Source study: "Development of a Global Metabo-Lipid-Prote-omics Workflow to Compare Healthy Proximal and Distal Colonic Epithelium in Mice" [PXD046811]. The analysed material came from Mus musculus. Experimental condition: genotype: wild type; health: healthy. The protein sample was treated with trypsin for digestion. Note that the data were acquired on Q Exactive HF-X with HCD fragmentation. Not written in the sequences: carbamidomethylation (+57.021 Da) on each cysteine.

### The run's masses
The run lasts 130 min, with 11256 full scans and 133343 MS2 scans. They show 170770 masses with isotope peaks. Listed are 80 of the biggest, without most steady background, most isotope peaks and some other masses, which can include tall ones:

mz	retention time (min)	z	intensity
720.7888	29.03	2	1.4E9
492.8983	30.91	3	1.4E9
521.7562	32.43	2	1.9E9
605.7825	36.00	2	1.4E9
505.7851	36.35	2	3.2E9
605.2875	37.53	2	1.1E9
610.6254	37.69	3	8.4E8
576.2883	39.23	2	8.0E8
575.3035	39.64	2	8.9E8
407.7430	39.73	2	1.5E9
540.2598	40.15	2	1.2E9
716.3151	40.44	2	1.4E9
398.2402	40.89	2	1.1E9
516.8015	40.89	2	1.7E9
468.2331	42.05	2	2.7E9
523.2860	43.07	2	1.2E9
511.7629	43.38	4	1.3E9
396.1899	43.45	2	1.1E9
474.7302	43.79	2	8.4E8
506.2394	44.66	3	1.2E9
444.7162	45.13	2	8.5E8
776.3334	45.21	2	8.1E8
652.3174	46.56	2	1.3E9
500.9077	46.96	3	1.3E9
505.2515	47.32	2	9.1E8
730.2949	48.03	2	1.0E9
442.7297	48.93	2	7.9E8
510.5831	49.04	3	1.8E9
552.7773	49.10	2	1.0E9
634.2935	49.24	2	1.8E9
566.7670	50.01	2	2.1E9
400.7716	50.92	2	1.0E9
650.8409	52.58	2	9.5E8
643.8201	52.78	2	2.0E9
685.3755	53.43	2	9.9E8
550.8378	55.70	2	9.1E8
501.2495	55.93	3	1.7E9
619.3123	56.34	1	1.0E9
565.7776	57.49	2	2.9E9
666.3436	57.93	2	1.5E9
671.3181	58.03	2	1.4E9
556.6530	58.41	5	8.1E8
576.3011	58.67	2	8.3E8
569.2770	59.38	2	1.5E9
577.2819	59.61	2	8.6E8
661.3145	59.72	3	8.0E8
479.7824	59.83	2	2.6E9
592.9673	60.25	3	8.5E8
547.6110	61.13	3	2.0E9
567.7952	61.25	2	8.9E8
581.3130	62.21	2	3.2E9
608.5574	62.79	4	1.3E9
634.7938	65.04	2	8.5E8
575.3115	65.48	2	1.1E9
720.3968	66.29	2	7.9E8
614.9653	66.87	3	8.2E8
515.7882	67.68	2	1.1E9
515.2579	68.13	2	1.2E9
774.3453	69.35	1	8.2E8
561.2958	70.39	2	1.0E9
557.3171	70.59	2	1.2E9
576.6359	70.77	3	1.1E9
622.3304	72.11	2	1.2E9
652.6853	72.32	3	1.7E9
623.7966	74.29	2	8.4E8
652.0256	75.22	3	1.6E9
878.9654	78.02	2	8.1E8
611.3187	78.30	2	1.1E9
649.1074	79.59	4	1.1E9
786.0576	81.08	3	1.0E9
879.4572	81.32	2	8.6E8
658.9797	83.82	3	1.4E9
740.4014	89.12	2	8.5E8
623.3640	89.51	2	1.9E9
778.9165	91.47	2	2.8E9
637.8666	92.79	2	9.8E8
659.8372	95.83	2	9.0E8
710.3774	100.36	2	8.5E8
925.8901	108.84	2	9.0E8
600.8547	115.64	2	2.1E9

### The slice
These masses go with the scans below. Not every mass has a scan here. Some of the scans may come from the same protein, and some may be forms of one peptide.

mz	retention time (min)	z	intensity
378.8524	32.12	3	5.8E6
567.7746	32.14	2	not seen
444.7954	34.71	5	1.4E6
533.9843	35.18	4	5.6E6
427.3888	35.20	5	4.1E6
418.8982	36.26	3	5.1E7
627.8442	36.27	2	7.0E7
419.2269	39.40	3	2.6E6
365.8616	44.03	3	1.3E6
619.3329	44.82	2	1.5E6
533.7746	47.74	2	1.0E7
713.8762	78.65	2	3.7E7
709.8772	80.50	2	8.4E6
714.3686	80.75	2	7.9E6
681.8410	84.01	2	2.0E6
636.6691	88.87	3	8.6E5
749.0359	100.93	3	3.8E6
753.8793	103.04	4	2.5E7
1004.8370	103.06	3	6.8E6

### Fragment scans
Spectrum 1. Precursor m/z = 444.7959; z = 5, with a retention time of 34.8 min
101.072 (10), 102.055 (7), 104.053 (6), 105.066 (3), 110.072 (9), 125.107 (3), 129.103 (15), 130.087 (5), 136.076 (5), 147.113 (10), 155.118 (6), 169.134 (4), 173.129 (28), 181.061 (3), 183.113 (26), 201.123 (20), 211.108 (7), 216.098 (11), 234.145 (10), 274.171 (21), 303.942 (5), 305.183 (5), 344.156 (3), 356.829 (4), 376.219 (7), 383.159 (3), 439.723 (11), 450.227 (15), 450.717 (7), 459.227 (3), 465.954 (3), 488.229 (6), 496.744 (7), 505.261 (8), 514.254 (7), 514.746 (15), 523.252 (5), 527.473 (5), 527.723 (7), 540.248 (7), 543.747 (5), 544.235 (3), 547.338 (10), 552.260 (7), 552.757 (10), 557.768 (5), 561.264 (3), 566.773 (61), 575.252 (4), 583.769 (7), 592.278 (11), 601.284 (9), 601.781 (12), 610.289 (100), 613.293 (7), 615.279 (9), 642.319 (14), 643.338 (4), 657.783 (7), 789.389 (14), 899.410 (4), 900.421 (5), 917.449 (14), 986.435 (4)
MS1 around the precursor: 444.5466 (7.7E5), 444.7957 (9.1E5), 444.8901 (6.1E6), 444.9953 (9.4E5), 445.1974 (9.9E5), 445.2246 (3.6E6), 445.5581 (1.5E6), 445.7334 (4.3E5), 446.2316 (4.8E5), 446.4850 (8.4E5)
Interpreted peaks: 450.227 = y4; 613.293 = y5 +Y; 657.783 = y11(2+); 575.252 = y15(3+); 101.072 = immonium Q; 104.053 = immonium M; 110.072 = immonium H; 136.076 = immonium Y
Suggested sequence: LMDHGQSHPDDKDMYSTRS
Chance of being right: 0.60
Alternatives: none of these 0.40
Likely co-fragmented peptide: LSSQQFHEAASK (3+, m/z 444.89): 147.113 = y1; 201.123 = b2; 234.145 = y2; 305.183 = y3; 376.219 = y4; 505.261 = y5; 642.319 = y6; 789.389 = y7; 917.449 = y8

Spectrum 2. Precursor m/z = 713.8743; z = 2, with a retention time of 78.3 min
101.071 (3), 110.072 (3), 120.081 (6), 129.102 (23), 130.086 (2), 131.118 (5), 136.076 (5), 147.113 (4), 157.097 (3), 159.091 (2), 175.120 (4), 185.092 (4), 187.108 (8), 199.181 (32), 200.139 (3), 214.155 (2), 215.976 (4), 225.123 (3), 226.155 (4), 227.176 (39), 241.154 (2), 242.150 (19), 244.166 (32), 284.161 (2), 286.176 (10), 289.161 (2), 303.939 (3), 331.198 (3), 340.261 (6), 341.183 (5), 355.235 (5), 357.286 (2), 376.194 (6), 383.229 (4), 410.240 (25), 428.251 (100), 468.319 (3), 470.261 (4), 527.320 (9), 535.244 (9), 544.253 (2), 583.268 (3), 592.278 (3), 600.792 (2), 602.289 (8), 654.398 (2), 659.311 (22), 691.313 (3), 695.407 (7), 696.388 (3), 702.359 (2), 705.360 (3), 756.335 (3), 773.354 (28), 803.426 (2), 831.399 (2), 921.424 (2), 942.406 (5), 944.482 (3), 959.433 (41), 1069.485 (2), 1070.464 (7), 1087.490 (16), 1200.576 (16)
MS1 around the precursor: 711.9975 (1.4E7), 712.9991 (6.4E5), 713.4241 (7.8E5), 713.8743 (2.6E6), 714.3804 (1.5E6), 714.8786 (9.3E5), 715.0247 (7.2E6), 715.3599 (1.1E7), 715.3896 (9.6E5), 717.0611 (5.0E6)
Interpreted peaks: 175.120 = y1 +R; 289.161 = y2 +N; 376.194 = y3 +S; 602.289 = y5 +PE; 659.311 = y6 +G; 773.354 = y7 +N; 959.433 = y8 +W; 1087.490 = y9 +Q; 544.253 = y9(2+); 1200.576 = y10 +I; 600.792 = y10(2+); 227.176 = b2 +LI; 340.261 = b3 +I; 468.319 = b4 +Q; 654.398 = b5 +W; 756.335 = y7-NH3; 942.406 = y8-NH3; 1069.485 = y9-H2O; 1070.464 = y9-NH3; 535.244 = y9-H2O(2+); 592.278 = y10-NH3(2+); 199.181 = a2; 705.360 = precursor-NH3(2+); 214.155 = int(IQ-CO); 242.150 = int(IQ); 355.235 = int(IIQ); 101.071 = immonium Q; 159.091 = immonium W
Suggested sequence: LIIQWNGPESNR
Chance of being right: 0.99

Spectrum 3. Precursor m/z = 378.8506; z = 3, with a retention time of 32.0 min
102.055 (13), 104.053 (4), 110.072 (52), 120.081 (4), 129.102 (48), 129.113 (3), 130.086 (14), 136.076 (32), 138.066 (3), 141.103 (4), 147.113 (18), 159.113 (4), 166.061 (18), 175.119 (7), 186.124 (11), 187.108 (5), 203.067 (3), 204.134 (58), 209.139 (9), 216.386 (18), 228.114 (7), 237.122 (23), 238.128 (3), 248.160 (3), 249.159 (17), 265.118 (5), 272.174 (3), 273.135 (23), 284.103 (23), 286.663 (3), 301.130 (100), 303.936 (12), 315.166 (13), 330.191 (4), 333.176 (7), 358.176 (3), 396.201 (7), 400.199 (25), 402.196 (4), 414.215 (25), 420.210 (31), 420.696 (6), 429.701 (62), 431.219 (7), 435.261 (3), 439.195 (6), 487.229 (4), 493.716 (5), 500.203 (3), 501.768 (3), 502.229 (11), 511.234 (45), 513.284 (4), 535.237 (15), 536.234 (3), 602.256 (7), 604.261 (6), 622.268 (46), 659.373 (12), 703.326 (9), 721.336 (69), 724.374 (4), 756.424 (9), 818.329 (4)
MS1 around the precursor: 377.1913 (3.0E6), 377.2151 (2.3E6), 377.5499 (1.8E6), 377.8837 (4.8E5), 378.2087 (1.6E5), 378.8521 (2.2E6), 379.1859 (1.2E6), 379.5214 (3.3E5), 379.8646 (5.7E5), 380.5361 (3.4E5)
Interpreted peaks: 147.113 = y1 +K; 204.134 = y2 +G; 333.176 = y3 +E; 420.210 = y4 +S; 535.237 = y5 +D; 622.268 = y6 +S; 721.336 = y7 +V; 429.701 = y8(2+) +H; 511.234 = y9(2+) +Y; 414.215 = b3 +LYH; 513.284 = b4 +V; 358.176 = b6(2+) +SD; 129.102 = y1-H2O; 130.086 = y1-NH3; 186.124 = y2-H2O; 187.108 = y2-NH3; 315.166 = y3-H2O; 402.196 = y4-H2O; 604.261 = y6-H2O; 703.326 = y7-H2O; 420.696 = y8-H2O(2+); 502.229 = y9-H2O(2+); 396.201 = b3-H2O; 249.159 = a2; 203.067 = int(SD); 273.135 = int(YH-CO); 301.130 = int(YH); 400.199 = int(YHV); 439.195 = int(HVSD); 487.229 = int(YHVS); 102.055 = immonium E; 110.072 = immonium H; 136.076 = immonium Y
Suggested sequence: LYHVSDSEGK
Chance of being right: 0.90

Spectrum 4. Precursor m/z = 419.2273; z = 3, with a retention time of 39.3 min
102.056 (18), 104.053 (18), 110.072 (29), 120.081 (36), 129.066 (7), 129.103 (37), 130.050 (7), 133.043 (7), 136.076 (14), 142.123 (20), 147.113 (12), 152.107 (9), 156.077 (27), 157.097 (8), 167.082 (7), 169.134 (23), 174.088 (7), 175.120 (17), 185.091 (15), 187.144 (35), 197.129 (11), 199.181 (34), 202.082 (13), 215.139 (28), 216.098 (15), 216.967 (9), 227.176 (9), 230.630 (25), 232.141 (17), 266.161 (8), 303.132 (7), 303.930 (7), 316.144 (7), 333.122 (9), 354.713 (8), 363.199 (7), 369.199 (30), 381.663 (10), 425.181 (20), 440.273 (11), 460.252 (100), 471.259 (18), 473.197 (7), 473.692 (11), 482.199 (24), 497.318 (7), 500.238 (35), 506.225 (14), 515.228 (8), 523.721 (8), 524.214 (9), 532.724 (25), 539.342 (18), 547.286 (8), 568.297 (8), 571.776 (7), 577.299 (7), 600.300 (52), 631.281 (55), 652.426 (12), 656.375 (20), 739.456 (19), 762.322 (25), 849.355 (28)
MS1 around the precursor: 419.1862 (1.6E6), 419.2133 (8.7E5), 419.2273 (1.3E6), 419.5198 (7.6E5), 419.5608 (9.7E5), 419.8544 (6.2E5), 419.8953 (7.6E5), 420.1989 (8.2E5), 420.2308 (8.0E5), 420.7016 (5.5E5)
Interpreted peaks: 175.120 = y1 +R; 363.199 = y3 +ST; 460.252 = y4 +P; 230.630 = y4(2+); 656.375 = y6 +PV; 471.259 = b4; 600.300 = b5 +E; 102.056 = immonium E
Suggested sequence: KN(+0.98)NLEPVPSTR
Chance of being right: 0.60
Alternatives: KNN(+0.98)LEPVPSTR 0.35

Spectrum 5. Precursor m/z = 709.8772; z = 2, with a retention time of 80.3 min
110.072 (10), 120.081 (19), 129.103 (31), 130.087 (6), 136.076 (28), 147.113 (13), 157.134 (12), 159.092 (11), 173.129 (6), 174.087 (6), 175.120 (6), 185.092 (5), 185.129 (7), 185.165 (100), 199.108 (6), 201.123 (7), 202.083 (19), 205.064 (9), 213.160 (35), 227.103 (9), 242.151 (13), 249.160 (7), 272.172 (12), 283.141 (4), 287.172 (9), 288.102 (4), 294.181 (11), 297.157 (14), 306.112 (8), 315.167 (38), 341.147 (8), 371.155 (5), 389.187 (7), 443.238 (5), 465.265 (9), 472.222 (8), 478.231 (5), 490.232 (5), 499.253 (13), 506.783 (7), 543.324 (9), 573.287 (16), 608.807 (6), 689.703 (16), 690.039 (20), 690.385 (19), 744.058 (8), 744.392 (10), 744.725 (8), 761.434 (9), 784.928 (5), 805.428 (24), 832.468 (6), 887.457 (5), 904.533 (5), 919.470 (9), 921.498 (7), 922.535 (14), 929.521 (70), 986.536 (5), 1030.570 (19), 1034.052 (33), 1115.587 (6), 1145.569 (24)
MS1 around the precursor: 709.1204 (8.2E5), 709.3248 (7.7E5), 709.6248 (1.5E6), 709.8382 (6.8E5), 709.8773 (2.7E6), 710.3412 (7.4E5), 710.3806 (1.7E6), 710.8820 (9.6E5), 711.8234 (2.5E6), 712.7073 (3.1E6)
Interpreted peaks: 175.120 = y1 +R; 272.172 = y2 +P; 543.324 = y5 +SAL; 761.434 = y7 +AF; 832.468 = y8 +A; 929.521 = y9 +P; 465.265 = y9(2+); 1030.570 = y10 +T; 185.129 = b2 +AL; 242.151 = b3 +G; 389.187 = b4 +M(+15.99); 490.232 = b5 +T; 506.783 = y10-H2O(2+); 608.807 = y12-H2O(2+); 472.222 = b5-H2O; 157.134 = a2; 288.102 = int(GM(+15.99)T-H2O); 306.112 = int(GM(+15.99)T); 120.081 = immonium F
Suggested sequence: ALGM(+15.99)TPAAFSALPR
Chance of being right: 0.99

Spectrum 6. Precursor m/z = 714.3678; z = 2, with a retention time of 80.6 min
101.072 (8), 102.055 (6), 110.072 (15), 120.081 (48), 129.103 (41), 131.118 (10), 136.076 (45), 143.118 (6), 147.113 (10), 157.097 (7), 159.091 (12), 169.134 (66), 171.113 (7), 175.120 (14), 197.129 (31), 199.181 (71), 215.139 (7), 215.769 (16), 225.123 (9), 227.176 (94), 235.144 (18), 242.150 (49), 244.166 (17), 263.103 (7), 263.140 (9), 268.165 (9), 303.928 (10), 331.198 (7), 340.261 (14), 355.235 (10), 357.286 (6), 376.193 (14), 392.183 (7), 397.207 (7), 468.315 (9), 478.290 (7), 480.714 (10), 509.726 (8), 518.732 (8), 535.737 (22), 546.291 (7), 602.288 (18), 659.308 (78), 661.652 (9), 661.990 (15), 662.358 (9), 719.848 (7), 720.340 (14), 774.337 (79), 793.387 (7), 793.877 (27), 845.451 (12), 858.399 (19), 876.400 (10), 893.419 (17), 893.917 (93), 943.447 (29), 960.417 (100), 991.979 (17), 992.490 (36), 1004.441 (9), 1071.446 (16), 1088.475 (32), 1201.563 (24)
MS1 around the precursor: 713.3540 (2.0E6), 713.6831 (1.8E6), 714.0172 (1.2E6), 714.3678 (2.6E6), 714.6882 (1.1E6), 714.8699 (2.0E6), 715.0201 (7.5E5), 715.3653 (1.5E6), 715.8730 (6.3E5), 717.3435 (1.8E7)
Compared with scan 2, the neutral mass is about 0.99 Da heavier. Shared peaks include that scan's b2, b3, b4, y1, y3, y5 and y6. Moved by the same mass: that scan's y7 to 774.337, y8 to 960.417, y9 to 1088.475, y10 to 1201.563.
Interpreted peaks: 175.120 = y1 +R; 376.193 = y3 +SN; 602.288 = y5 +PE; 659.308 = y6 +G; 774.337 = y7 +N(+0.98); 960.417 = y8 +W; 480.714 = y8(2+); 1088.475 = y9 +Q; 1201.563 = y10 +I; 227.176 = b2 +LI; 340.261 = b3 +I; 468.315 = b4 +Q; 1071.446 = y9-NH3; 535.737 = y9-H2O(2+); 199.181 = a2; 242.150 = int(IQ); 355.235 = int(IIQ); 101.072 = immonium Q; 102.055 = immonium E; 159.091 = immonium W
Suggested sequence: LIIQWN(+0.98)GPESNR
Chance of being right: 0.99

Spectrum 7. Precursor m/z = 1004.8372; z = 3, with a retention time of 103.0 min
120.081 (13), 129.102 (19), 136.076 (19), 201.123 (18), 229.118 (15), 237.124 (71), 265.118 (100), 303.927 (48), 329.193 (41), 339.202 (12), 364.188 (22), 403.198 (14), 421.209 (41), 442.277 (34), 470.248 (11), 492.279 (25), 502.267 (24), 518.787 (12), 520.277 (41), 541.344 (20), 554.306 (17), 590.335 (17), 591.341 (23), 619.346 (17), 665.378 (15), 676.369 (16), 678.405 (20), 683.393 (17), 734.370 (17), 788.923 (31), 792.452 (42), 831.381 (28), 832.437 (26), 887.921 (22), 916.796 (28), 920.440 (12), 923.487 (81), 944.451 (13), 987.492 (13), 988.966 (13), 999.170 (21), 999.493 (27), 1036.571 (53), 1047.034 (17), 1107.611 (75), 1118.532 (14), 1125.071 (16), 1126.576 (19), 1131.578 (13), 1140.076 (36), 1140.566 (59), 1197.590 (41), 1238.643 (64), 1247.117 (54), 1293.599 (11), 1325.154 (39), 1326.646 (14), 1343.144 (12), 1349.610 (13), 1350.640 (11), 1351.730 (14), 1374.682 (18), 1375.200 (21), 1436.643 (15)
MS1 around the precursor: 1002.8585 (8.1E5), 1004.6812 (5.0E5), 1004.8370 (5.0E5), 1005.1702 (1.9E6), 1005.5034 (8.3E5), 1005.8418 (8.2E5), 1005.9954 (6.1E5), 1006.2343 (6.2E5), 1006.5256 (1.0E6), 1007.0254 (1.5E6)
Interpreted peaks: 329.193 = y3 +GPR; 442.277 = y4 +L; 541.344 = y5 +V; 678.405 = y6 +H; 792.452 = y7 +N; 923.487 = y8 +M; 1036.571 = y9 +I; 518.787 = y9(2+); 1107.611 = y10 +A; 554.306 = y10(2+); 1238.643 = y11 +M; 1351.730 = y12 +L; 676.369 = y12(2+); 788.923 = y14(2+) +PQ; 832.437 = y15(2+) +S; 1047.034 = y19(2+); 1140.076 = y21(2+) +GE; 1197.590 = y22(2+) +D; 1247.117 = y23(2+) +V; 1325.154 = y25(2+) +GV; 1374.682 = y26(2+) +V; 916.796 = y26(3+); 265.118 = b2 +TY; 364.188 = b3 +V; 421.209 = b4 +G; 520.277 = b5 +V; 619.346 = b6 +V; 734.370 = b7 +D; 920.440 = b9 +GE; 1349.610 = b13; 1436.643 = b14 +S; 831.381 = b16(2+) +PQ; 887.921 = b17(2+) +L; 988.966 = b19(2+) +MA; 403.198 = b4-H2O; 502.267 = b5-H2O; 944.451 = b18-H2O(2+); 237.124 = a2; 492.279 = a5; 999.170 = precursor-NH3(3+); 339.202 = int(PQL); 136.076 = immonium Y
Suggested sequence: TYVGVVDGEKEGDSPQLMAIMNHVLGPR
Chance of being right: 0.99

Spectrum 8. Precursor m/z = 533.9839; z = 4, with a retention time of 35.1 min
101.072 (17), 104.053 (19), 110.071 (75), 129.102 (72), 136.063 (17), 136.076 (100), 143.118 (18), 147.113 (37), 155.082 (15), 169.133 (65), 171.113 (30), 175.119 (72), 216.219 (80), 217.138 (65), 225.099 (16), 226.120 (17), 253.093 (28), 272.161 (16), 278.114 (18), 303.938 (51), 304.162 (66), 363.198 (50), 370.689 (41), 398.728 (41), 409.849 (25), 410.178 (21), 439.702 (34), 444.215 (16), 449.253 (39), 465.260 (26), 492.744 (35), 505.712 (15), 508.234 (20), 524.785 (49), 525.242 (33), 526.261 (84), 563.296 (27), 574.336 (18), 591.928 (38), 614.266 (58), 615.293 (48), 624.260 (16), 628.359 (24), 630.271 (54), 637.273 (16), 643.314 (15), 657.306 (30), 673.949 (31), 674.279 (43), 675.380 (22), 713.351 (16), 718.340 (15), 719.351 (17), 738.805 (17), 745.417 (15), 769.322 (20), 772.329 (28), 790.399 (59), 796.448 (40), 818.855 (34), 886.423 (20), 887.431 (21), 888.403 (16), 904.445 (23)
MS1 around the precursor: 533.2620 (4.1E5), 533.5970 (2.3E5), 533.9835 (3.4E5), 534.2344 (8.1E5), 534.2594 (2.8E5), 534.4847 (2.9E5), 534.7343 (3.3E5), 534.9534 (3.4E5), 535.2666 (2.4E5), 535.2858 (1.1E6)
Interpreted peaks: 175.119 = y1 +R; 363.198 = y3 +ST; 526.261 = y4 +Y; 657.306 = y5 +M; 772.329 = y6 +D; 508.234 = y8(2+) +DK; 614.266 = y10(2+) +PD; 409.849 = y10(3+); 818.855 = y14(2+); 591.928 = y15(3+) +H; 630.271 = y16(3+) +D; 673.949 = y17(3+) +M; 505.712 = y17(4+); 769.322 = b7; 738.805 = b13(2+); 674.279 = y11-NH3(2+); 217.138 = a2; 410.178 = int(HGQS); 101.072 = immonium Q; 104.053 = immonium M; 110.071 = immonium H; 136.076 = immonium Y
Suggested sequence: LMDHGQSHPDDKDMYSTR
Chance of being right: 0.99

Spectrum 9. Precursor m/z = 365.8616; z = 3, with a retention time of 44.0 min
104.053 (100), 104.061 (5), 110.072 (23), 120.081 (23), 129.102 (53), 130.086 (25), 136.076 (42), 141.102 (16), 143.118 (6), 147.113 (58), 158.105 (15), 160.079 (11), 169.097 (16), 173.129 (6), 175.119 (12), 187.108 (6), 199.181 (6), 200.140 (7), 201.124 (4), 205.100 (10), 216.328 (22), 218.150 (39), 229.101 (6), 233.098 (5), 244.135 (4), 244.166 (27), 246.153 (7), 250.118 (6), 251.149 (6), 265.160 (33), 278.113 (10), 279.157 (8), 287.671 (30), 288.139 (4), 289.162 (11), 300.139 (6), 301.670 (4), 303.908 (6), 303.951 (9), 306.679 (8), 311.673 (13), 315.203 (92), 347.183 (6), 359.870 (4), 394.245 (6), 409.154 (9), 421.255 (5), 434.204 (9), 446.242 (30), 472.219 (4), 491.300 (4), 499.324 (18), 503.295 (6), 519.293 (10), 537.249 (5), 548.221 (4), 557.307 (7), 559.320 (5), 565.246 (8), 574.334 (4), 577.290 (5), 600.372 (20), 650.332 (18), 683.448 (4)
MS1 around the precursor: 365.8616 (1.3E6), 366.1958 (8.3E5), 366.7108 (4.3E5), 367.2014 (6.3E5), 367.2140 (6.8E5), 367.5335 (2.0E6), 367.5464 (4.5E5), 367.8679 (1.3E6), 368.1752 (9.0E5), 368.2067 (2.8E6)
Interpreted peaks: 147.113 = y1 +K; 218.150 = y2 +A; 315.203 = y3 +P; 158.105 = y3(2+); 446.242 = y4 +M; 577.290 = y5 +M; 519.293 = b4; 650.332 = b5 +M; 129.102 = y1-H2O; 130.086 = y1-NH3; 200.140 = y2-H2O; 201.124 = y2-NH3; 491.300 = a4; 141.102 = int(PA-CO); 169.097 = int(PA); 229.101 = int(MP); 250.118 = int(NY-CO); 278.113 = int(NY); 300.139 = int(MPA); 409.154 = int(NYM); 537.249 = int(KNYM); 104.053 = immonium M; 136.076 = immonium Y
Suggested sequence: LKNYMMPAK
Chance of being right: 0.99

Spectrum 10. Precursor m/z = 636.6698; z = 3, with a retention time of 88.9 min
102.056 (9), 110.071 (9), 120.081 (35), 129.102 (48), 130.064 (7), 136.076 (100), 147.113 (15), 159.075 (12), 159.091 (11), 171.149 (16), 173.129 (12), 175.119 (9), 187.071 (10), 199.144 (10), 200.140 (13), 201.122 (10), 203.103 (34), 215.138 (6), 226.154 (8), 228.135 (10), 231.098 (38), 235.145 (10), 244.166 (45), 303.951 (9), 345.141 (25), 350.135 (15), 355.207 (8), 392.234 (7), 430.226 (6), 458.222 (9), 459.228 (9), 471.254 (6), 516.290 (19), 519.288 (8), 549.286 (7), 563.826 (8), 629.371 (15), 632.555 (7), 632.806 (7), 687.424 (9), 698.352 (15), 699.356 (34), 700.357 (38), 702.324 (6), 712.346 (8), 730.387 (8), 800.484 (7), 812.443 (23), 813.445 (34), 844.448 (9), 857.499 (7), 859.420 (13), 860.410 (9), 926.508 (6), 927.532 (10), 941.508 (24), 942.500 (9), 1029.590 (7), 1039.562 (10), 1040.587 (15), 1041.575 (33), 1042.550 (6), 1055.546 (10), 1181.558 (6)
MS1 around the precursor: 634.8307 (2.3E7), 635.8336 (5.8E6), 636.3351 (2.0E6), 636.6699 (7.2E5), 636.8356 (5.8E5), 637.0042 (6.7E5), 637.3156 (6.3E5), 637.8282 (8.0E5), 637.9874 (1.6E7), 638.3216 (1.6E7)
Interpreted peaks: 147.113 = y1 +K; 244.166 = y2 +P; 844.448 = y7; 941.508 = y8 +P; 471.254 = y8(2+); 1055.546 = y9 +N; 187.071 = b2 +DA; 350.135 = b3 +Y; 129.102 = y1-H2O; 226.154 = y2-H2O; 159.075 = a2; 698.352 = int(PPQDFL); 120.081 = immonium F; 136.076 = immonium Y
Suggested sequence: DAYVYLKNPPQDFLPK
Chance of being right: 0.99

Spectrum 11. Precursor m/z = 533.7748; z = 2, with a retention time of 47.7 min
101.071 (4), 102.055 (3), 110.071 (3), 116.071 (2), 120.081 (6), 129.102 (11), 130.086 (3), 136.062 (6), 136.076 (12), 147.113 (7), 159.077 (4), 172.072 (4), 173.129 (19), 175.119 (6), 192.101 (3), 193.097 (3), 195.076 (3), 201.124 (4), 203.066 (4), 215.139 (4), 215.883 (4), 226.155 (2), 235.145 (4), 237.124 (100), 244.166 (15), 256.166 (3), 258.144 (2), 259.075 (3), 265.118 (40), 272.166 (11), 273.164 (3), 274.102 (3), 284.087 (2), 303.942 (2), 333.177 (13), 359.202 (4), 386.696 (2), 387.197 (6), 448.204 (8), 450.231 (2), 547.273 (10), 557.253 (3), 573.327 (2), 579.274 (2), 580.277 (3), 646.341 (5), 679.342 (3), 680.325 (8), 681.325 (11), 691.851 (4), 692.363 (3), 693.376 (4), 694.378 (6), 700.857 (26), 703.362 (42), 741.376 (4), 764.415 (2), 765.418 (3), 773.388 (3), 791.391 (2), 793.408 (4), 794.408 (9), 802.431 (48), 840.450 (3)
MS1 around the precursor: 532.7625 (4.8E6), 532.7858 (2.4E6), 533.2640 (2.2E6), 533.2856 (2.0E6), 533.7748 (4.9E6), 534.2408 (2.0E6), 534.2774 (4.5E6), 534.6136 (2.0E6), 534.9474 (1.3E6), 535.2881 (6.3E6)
Interpreted peaks: 147.113 = y1 +K; 333.177 = y3 +GE; 448.204 = y4 +D; 547.273 = y5 +V; 646.341 = y6 +V; 703.362 = y7 +G; 802.431 = y8 +V; 265.118 = b2 +TY; 791.391 = b8; 129.102 = y1-H2O; 130.086 = y1-NH3; 258.144 = y2-H2O; 773.388 = b8-H2O; 237.124 = a2; 256.166 = int(VGV); 102.055 = immonium E; 136.076 = immonium Y
Suggested sequence: TYVGVVDGEK
Chance of being right: 0.99

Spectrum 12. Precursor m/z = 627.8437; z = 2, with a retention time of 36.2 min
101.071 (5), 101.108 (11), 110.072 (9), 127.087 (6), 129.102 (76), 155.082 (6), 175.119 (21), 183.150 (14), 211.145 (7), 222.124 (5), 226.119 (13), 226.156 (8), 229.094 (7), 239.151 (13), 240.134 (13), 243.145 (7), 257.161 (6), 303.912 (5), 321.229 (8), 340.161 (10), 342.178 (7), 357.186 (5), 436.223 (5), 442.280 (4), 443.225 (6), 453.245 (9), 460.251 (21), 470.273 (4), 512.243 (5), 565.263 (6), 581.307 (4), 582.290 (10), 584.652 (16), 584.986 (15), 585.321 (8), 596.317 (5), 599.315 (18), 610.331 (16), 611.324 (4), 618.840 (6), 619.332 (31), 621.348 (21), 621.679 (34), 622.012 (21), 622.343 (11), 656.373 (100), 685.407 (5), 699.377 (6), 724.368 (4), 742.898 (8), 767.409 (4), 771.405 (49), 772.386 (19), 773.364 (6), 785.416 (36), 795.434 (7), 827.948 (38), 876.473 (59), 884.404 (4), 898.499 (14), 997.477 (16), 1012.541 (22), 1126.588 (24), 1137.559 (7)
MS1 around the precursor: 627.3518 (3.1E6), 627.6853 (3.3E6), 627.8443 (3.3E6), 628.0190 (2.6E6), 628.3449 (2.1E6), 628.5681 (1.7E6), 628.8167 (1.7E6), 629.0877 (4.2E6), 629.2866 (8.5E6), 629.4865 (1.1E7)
Interpreted peaks: 175.119 = y1 +R; 460.251 = y4 +PST; 656.373 = y6 +PV; 785.416 = y7 +E; 898.499 = y8 +L; 1012.541 = y9 +N; 1126.588 = y10 +N; 243.145 = b2 +KN; 357.186 = b3 +N; 470.273 = b4 +L; 599.315 = b5 +E; 795.434 = b7 +PV; 443.225 = y4-NH3; 767.409 = y7-H2O; 226.119 = b2-NH3; 340.161 = b3-NH3; 453.245 = b4-NH3; 581.307 = b5-H2O; 582.290 = b5-NH3; 101.108 = a1; 442.280 = a4; 618.840 = precursor-H2O(2+); 619.332 = precursor-NH3(2+); 342.178 = int(NNL)
Suggested sequence: KNNLEPVPSTR
Chance of being right: 0.99

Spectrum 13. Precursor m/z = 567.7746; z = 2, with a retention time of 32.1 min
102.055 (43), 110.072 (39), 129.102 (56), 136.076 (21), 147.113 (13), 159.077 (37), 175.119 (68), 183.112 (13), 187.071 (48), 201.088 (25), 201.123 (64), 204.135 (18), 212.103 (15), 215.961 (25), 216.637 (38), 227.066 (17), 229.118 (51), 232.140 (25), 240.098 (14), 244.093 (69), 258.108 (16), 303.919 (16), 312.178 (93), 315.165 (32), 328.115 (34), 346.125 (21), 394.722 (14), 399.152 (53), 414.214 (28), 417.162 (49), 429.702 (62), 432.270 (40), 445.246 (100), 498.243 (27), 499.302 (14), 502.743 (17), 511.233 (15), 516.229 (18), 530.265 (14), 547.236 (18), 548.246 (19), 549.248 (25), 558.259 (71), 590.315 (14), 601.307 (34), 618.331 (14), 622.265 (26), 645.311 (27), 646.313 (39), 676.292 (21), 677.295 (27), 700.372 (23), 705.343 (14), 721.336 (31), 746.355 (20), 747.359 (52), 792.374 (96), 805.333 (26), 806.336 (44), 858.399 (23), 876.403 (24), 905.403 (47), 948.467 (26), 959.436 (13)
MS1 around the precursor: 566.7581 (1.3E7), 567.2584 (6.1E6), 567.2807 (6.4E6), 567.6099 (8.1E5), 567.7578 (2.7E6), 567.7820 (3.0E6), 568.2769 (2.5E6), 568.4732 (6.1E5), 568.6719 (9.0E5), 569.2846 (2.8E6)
The same neutral mass as scan 3, at another charge and at about the same time. Recurring here: that scan's b3, y1, y2, y6, y7, y8(2+) and y9(2+).
Interpreted peaks: 147.113 = y1 +K; 204.135 = y2 +G; 622.265 = y6; 721.336 = y7 +V; 858.399 = y8 +H; 429.702 = y8(2+); 511.233 = y9(2+) +Y; 414.214 = b3 +LYH; 129.102 = y1-H2O; 315.165 = y3-H2O; 102.055 = immonium E; 110.072 = immonium H; 136.076 = immonium Y
Suggested sequence: LYHVSDSEGK
Chance of being right: 0.90
Likely co-fragmented peptide: EGAETFADHR (2+, m/z 566.75): 175.119 = y1; 187.071 = b2; 258.108 = b3; 312.178 = y2; 498.243 = y4; 645.311 = y5; 746.355 = y6

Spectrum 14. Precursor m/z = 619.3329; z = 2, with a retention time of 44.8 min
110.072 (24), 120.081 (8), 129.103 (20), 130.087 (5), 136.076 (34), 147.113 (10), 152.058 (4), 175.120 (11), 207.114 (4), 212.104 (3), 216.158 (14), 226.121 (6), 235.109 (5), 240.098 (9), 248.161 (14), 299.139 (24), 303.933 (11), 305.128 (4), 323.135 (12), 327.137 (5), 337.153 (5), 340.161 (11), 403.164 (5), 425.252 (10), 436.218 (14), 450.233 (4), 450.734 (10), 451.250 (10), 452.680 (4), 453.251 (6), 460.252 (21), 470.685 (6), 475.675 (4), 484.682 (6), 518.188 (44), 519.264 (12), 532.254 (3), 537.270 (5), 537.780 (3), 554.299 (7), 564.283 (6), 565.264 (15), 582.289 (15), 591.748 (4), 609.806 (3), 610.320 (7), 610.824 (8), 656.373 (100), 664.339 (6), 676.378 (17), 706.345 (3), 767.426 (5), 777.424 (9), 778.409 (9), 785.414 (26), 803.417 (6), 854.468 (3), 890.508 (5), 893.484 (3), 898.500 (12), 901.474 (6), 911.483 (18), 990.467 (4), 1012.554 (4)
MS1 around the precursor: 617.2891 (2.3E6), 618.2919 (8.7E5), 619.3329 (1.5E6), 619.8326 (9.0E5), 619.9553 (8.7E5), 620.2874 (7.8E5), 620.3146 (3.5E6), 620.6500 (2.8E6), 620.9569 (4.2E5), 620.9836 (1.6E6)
Relative to scan 12, the neutral mass is about 17.02 Da lighter. The peaks in common include scan 12's y1, y4, y6, y7, y8 and y9. Shifted by that mass: that scan's b2 to 226.121, b3 to 340.161, b4 to 453.251, b5 to 582.289, b7 to 778.409.
Interpreted peaks: 175.120 = y1 +R; 460.252 = y4 +PST; 656.373 = y6 +PV; 785.414 = y7 +E; 898.500 = y8 +L; 1012.554 = y9 +N; 226.121 = b2 +KN(-17.03); 340.161 = b3 +N; 453.251 = b4 +L; 582.289 = b5 +E; 778.409 = b7 +PV; 323.135 = b3-NH3; 436.218 = b4-NH3; 564.283 = b5-H2O; 565.264 = b5-NH3; 425.252 = a4; 610.320 = precursor-H2O(2+); 610.824 = precursor-NH3(2+)
Suggested sequence: KN(-17.03)NLEPVPSTR
Chance of being right: 0.60
Alternatives: KNN(-17.03)LEPVPSTR 0.15; none of these 0.25

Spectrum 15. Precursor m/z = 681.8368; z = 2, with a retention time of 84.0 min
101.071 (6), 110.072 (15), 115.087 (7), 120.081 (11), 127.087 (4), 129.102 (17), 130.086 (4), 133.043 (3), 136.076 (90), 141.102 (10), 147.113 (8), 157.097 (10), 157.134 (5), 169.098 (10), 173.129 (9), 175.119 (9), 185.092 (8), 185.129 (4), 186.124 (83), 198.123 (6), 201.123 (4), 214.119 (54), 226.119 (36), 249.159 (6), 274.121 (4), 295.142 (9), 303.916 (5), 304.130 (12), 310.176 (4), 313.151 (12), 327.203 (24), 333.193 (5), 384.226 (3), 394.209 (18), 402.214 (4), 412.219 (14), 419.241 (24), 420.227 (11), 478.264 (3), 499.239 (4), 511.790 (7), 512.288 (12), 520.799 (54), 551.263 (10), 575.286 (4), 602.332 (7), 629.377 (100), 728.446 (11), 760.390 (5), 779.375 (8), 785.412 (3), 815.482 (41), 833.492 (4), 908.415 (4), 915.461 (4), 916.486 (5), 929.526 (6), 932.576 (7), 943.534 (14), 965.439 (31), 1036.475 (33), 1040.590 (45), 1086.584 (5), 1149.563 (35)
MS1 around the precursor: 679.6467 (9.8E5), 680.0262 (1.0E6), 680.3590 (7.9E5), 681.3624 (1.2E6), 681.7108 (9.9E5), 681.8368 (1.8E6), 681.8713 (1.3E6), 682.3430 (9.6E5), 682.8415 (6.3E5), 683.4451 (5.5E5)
Interpreted peaks: 147.113 = y1 +K; 333.193 = y2 +W; 420.227 = y3 +S; 551.263 = y4 +M; 779.375 = y6 +VE; 908.415 = y7 +E; 965.439 = y8 +G; 1036.475 = y9 +A; 1149.563 = y10 +L; 575.286 = y10(2+); 214.119 = b2 +NV; 327.203 = b3 +L; 129.102 = y1-H2O; 130.086 = y1-NH3; 402.214 = y3-H2O; 310.176 = b3-NH3; 186.124 = a2
Suggested sequence: NVLAGEVEMSWK
Chance of being right: 0.90

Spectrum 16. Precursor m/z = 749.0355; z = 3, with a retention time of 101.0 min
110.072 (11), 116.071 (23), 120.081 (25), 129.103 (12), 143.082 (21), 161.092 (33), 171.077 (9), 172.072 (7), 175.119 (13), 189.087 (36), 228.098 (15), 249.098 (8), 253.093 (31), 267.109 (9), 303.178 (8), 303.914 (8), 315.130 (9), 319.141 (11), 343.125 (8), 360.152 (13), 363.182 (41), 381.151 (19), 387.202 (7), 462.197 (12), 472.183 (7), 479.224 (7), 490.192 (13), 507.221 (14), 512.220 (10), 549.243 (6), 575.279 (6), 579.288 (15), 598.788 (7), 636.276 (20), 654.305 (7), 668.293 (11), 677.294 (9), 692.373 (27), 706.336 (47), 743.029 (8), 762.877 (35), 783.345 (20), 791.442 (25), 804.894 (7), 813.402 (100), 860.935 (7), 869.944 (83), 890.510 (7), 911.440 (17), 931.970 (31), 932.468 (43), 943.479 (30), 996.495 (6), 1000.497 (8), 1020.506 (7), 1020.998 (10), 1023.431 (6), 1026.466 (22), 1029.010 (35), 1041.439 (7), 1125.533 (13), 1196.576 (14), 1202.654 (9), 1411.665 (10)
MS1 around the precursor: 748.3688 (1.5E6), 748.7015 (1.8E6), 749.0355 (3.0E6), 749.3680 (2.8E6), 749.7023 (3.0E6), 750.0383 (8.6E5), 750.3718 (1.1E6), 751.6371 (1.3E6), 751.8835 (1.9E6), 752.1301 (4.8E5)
Interpreted peaks: 175.119 = y1 +R; 363.182 = y3 +GM; 549.243 = y5 +AD; 636.276 = y6 +S; 783.345 = y7 +F; 911.440 = y8 +K; 1026.466 = y9 +D; 1125.533 = y10 +V; 1196.576 = y11 +A; 598.788 = y11(2+); 1411.665 = y13 +SQ; 706.336 = y13(2+); 762.877 = y14(2+) +L; 813.402 = y15(2+) +T; 869.944 = y16(2+) +L; 943.479 = y17(2+) +F; 1000.497 = y18(2+) +N; 1029.010 = y19(2+) +G; 189.087 = b2 +ST; 360.152 = b4 +GN; 507.221 = b5 +F; 654.305 = y12-NH3(2+); 804.894 = y15-NH3(2+); 860.935 = y16-H2O(2+); 171.077 = b2-H2O; 228.098 = b3-H2O; 343.125 = b4-NH3; 490.192 = b5-NH3; 161.092 = a2; 479.224 = a5; 743.029 = precursor-H2O(3+); 172.072 = int(GN); 319.141 = int(GNF); 120.081 = immonium F
Suggested sequence: STGNFLTLSQAVDKFSADGMR
Chance of being right: 0.99

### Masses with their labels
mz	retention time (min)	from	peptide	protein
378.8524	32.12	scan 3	LYHVSDSEGK	Vil1
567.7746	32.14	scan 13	LYHVSDSEGK	Vil1
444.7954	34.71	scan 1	LMDHGQSHPDDKDMYSTRS (uncertain)	Apool, if the peptide is right
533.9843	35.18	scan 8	LMDHGQSHPDDKDMYSTR	Apool
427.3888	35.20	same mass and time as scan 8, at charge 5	LMDHGQSHPDDKDMYSTR	Apool
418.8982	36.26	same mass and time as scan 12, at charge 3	KNNLEPVPSTR	Vil1
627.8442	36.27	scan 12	KNNLEPVPSTR	Vil1
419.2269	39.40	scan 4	KN(+0.98)NLEPVPSTR (site uncertain)	Vil1
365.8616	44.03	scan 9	LKNYMMPAK	Lars1
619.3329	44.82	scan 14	KN(-17.03)NLEPVPSTR (uncertain)	Vil1, if the peptide is right
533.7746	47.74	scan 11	TYVGVVDGEK	Vil1
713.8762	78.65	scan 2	LIIQWNGPESNR	Vil1
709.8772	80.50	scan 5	ALGM(+15.99)TPAAFSALPR	Vil1
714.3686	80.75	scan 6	LIIQWN(+0.98)GPESNR	Vil1
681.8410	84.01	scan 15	NVLAGEVEMSWK	Vil1
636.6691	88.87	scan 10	DAYVYLKNPPQDFLPK	Apool
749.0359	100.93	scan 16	STGNFLTLSQAVDKFSADGMR	Lars1
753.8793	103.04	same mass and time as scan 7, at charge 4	TYVGVVDGEKEGDSPQLMAIMNHVLGPR	Vil1
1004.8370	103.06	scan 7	TYVGVVDGEKEGDSPQLMAIMNHVLGPR	Vil1

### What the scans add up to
- Scans 2, 3, 4, 5, 6, 7, 11, 12, 13 and 15: 7 peptides of Villin-1 (Vil1, Q62468). These scans cover residues 147-158, 173-184, 206-233, 255-264, 506-516 and 801-814 of its 827 residues. Scan 14 may belong here too.
- Scans 8 and 10: 2 peptides of MICOS complex subunit Mic27 (Apool, Q78IK4). These scans cover residues 99-114 and 247-264 of its 265 residues. Scan 1 may belong here too.
- Scans 9 and 16: 2 peptides of Leucine--tRNA ligase, cytoplasmic (Lars1, Q8BMJ2). These scans cover residues 722-742 and 915-923 of its 1178 residues.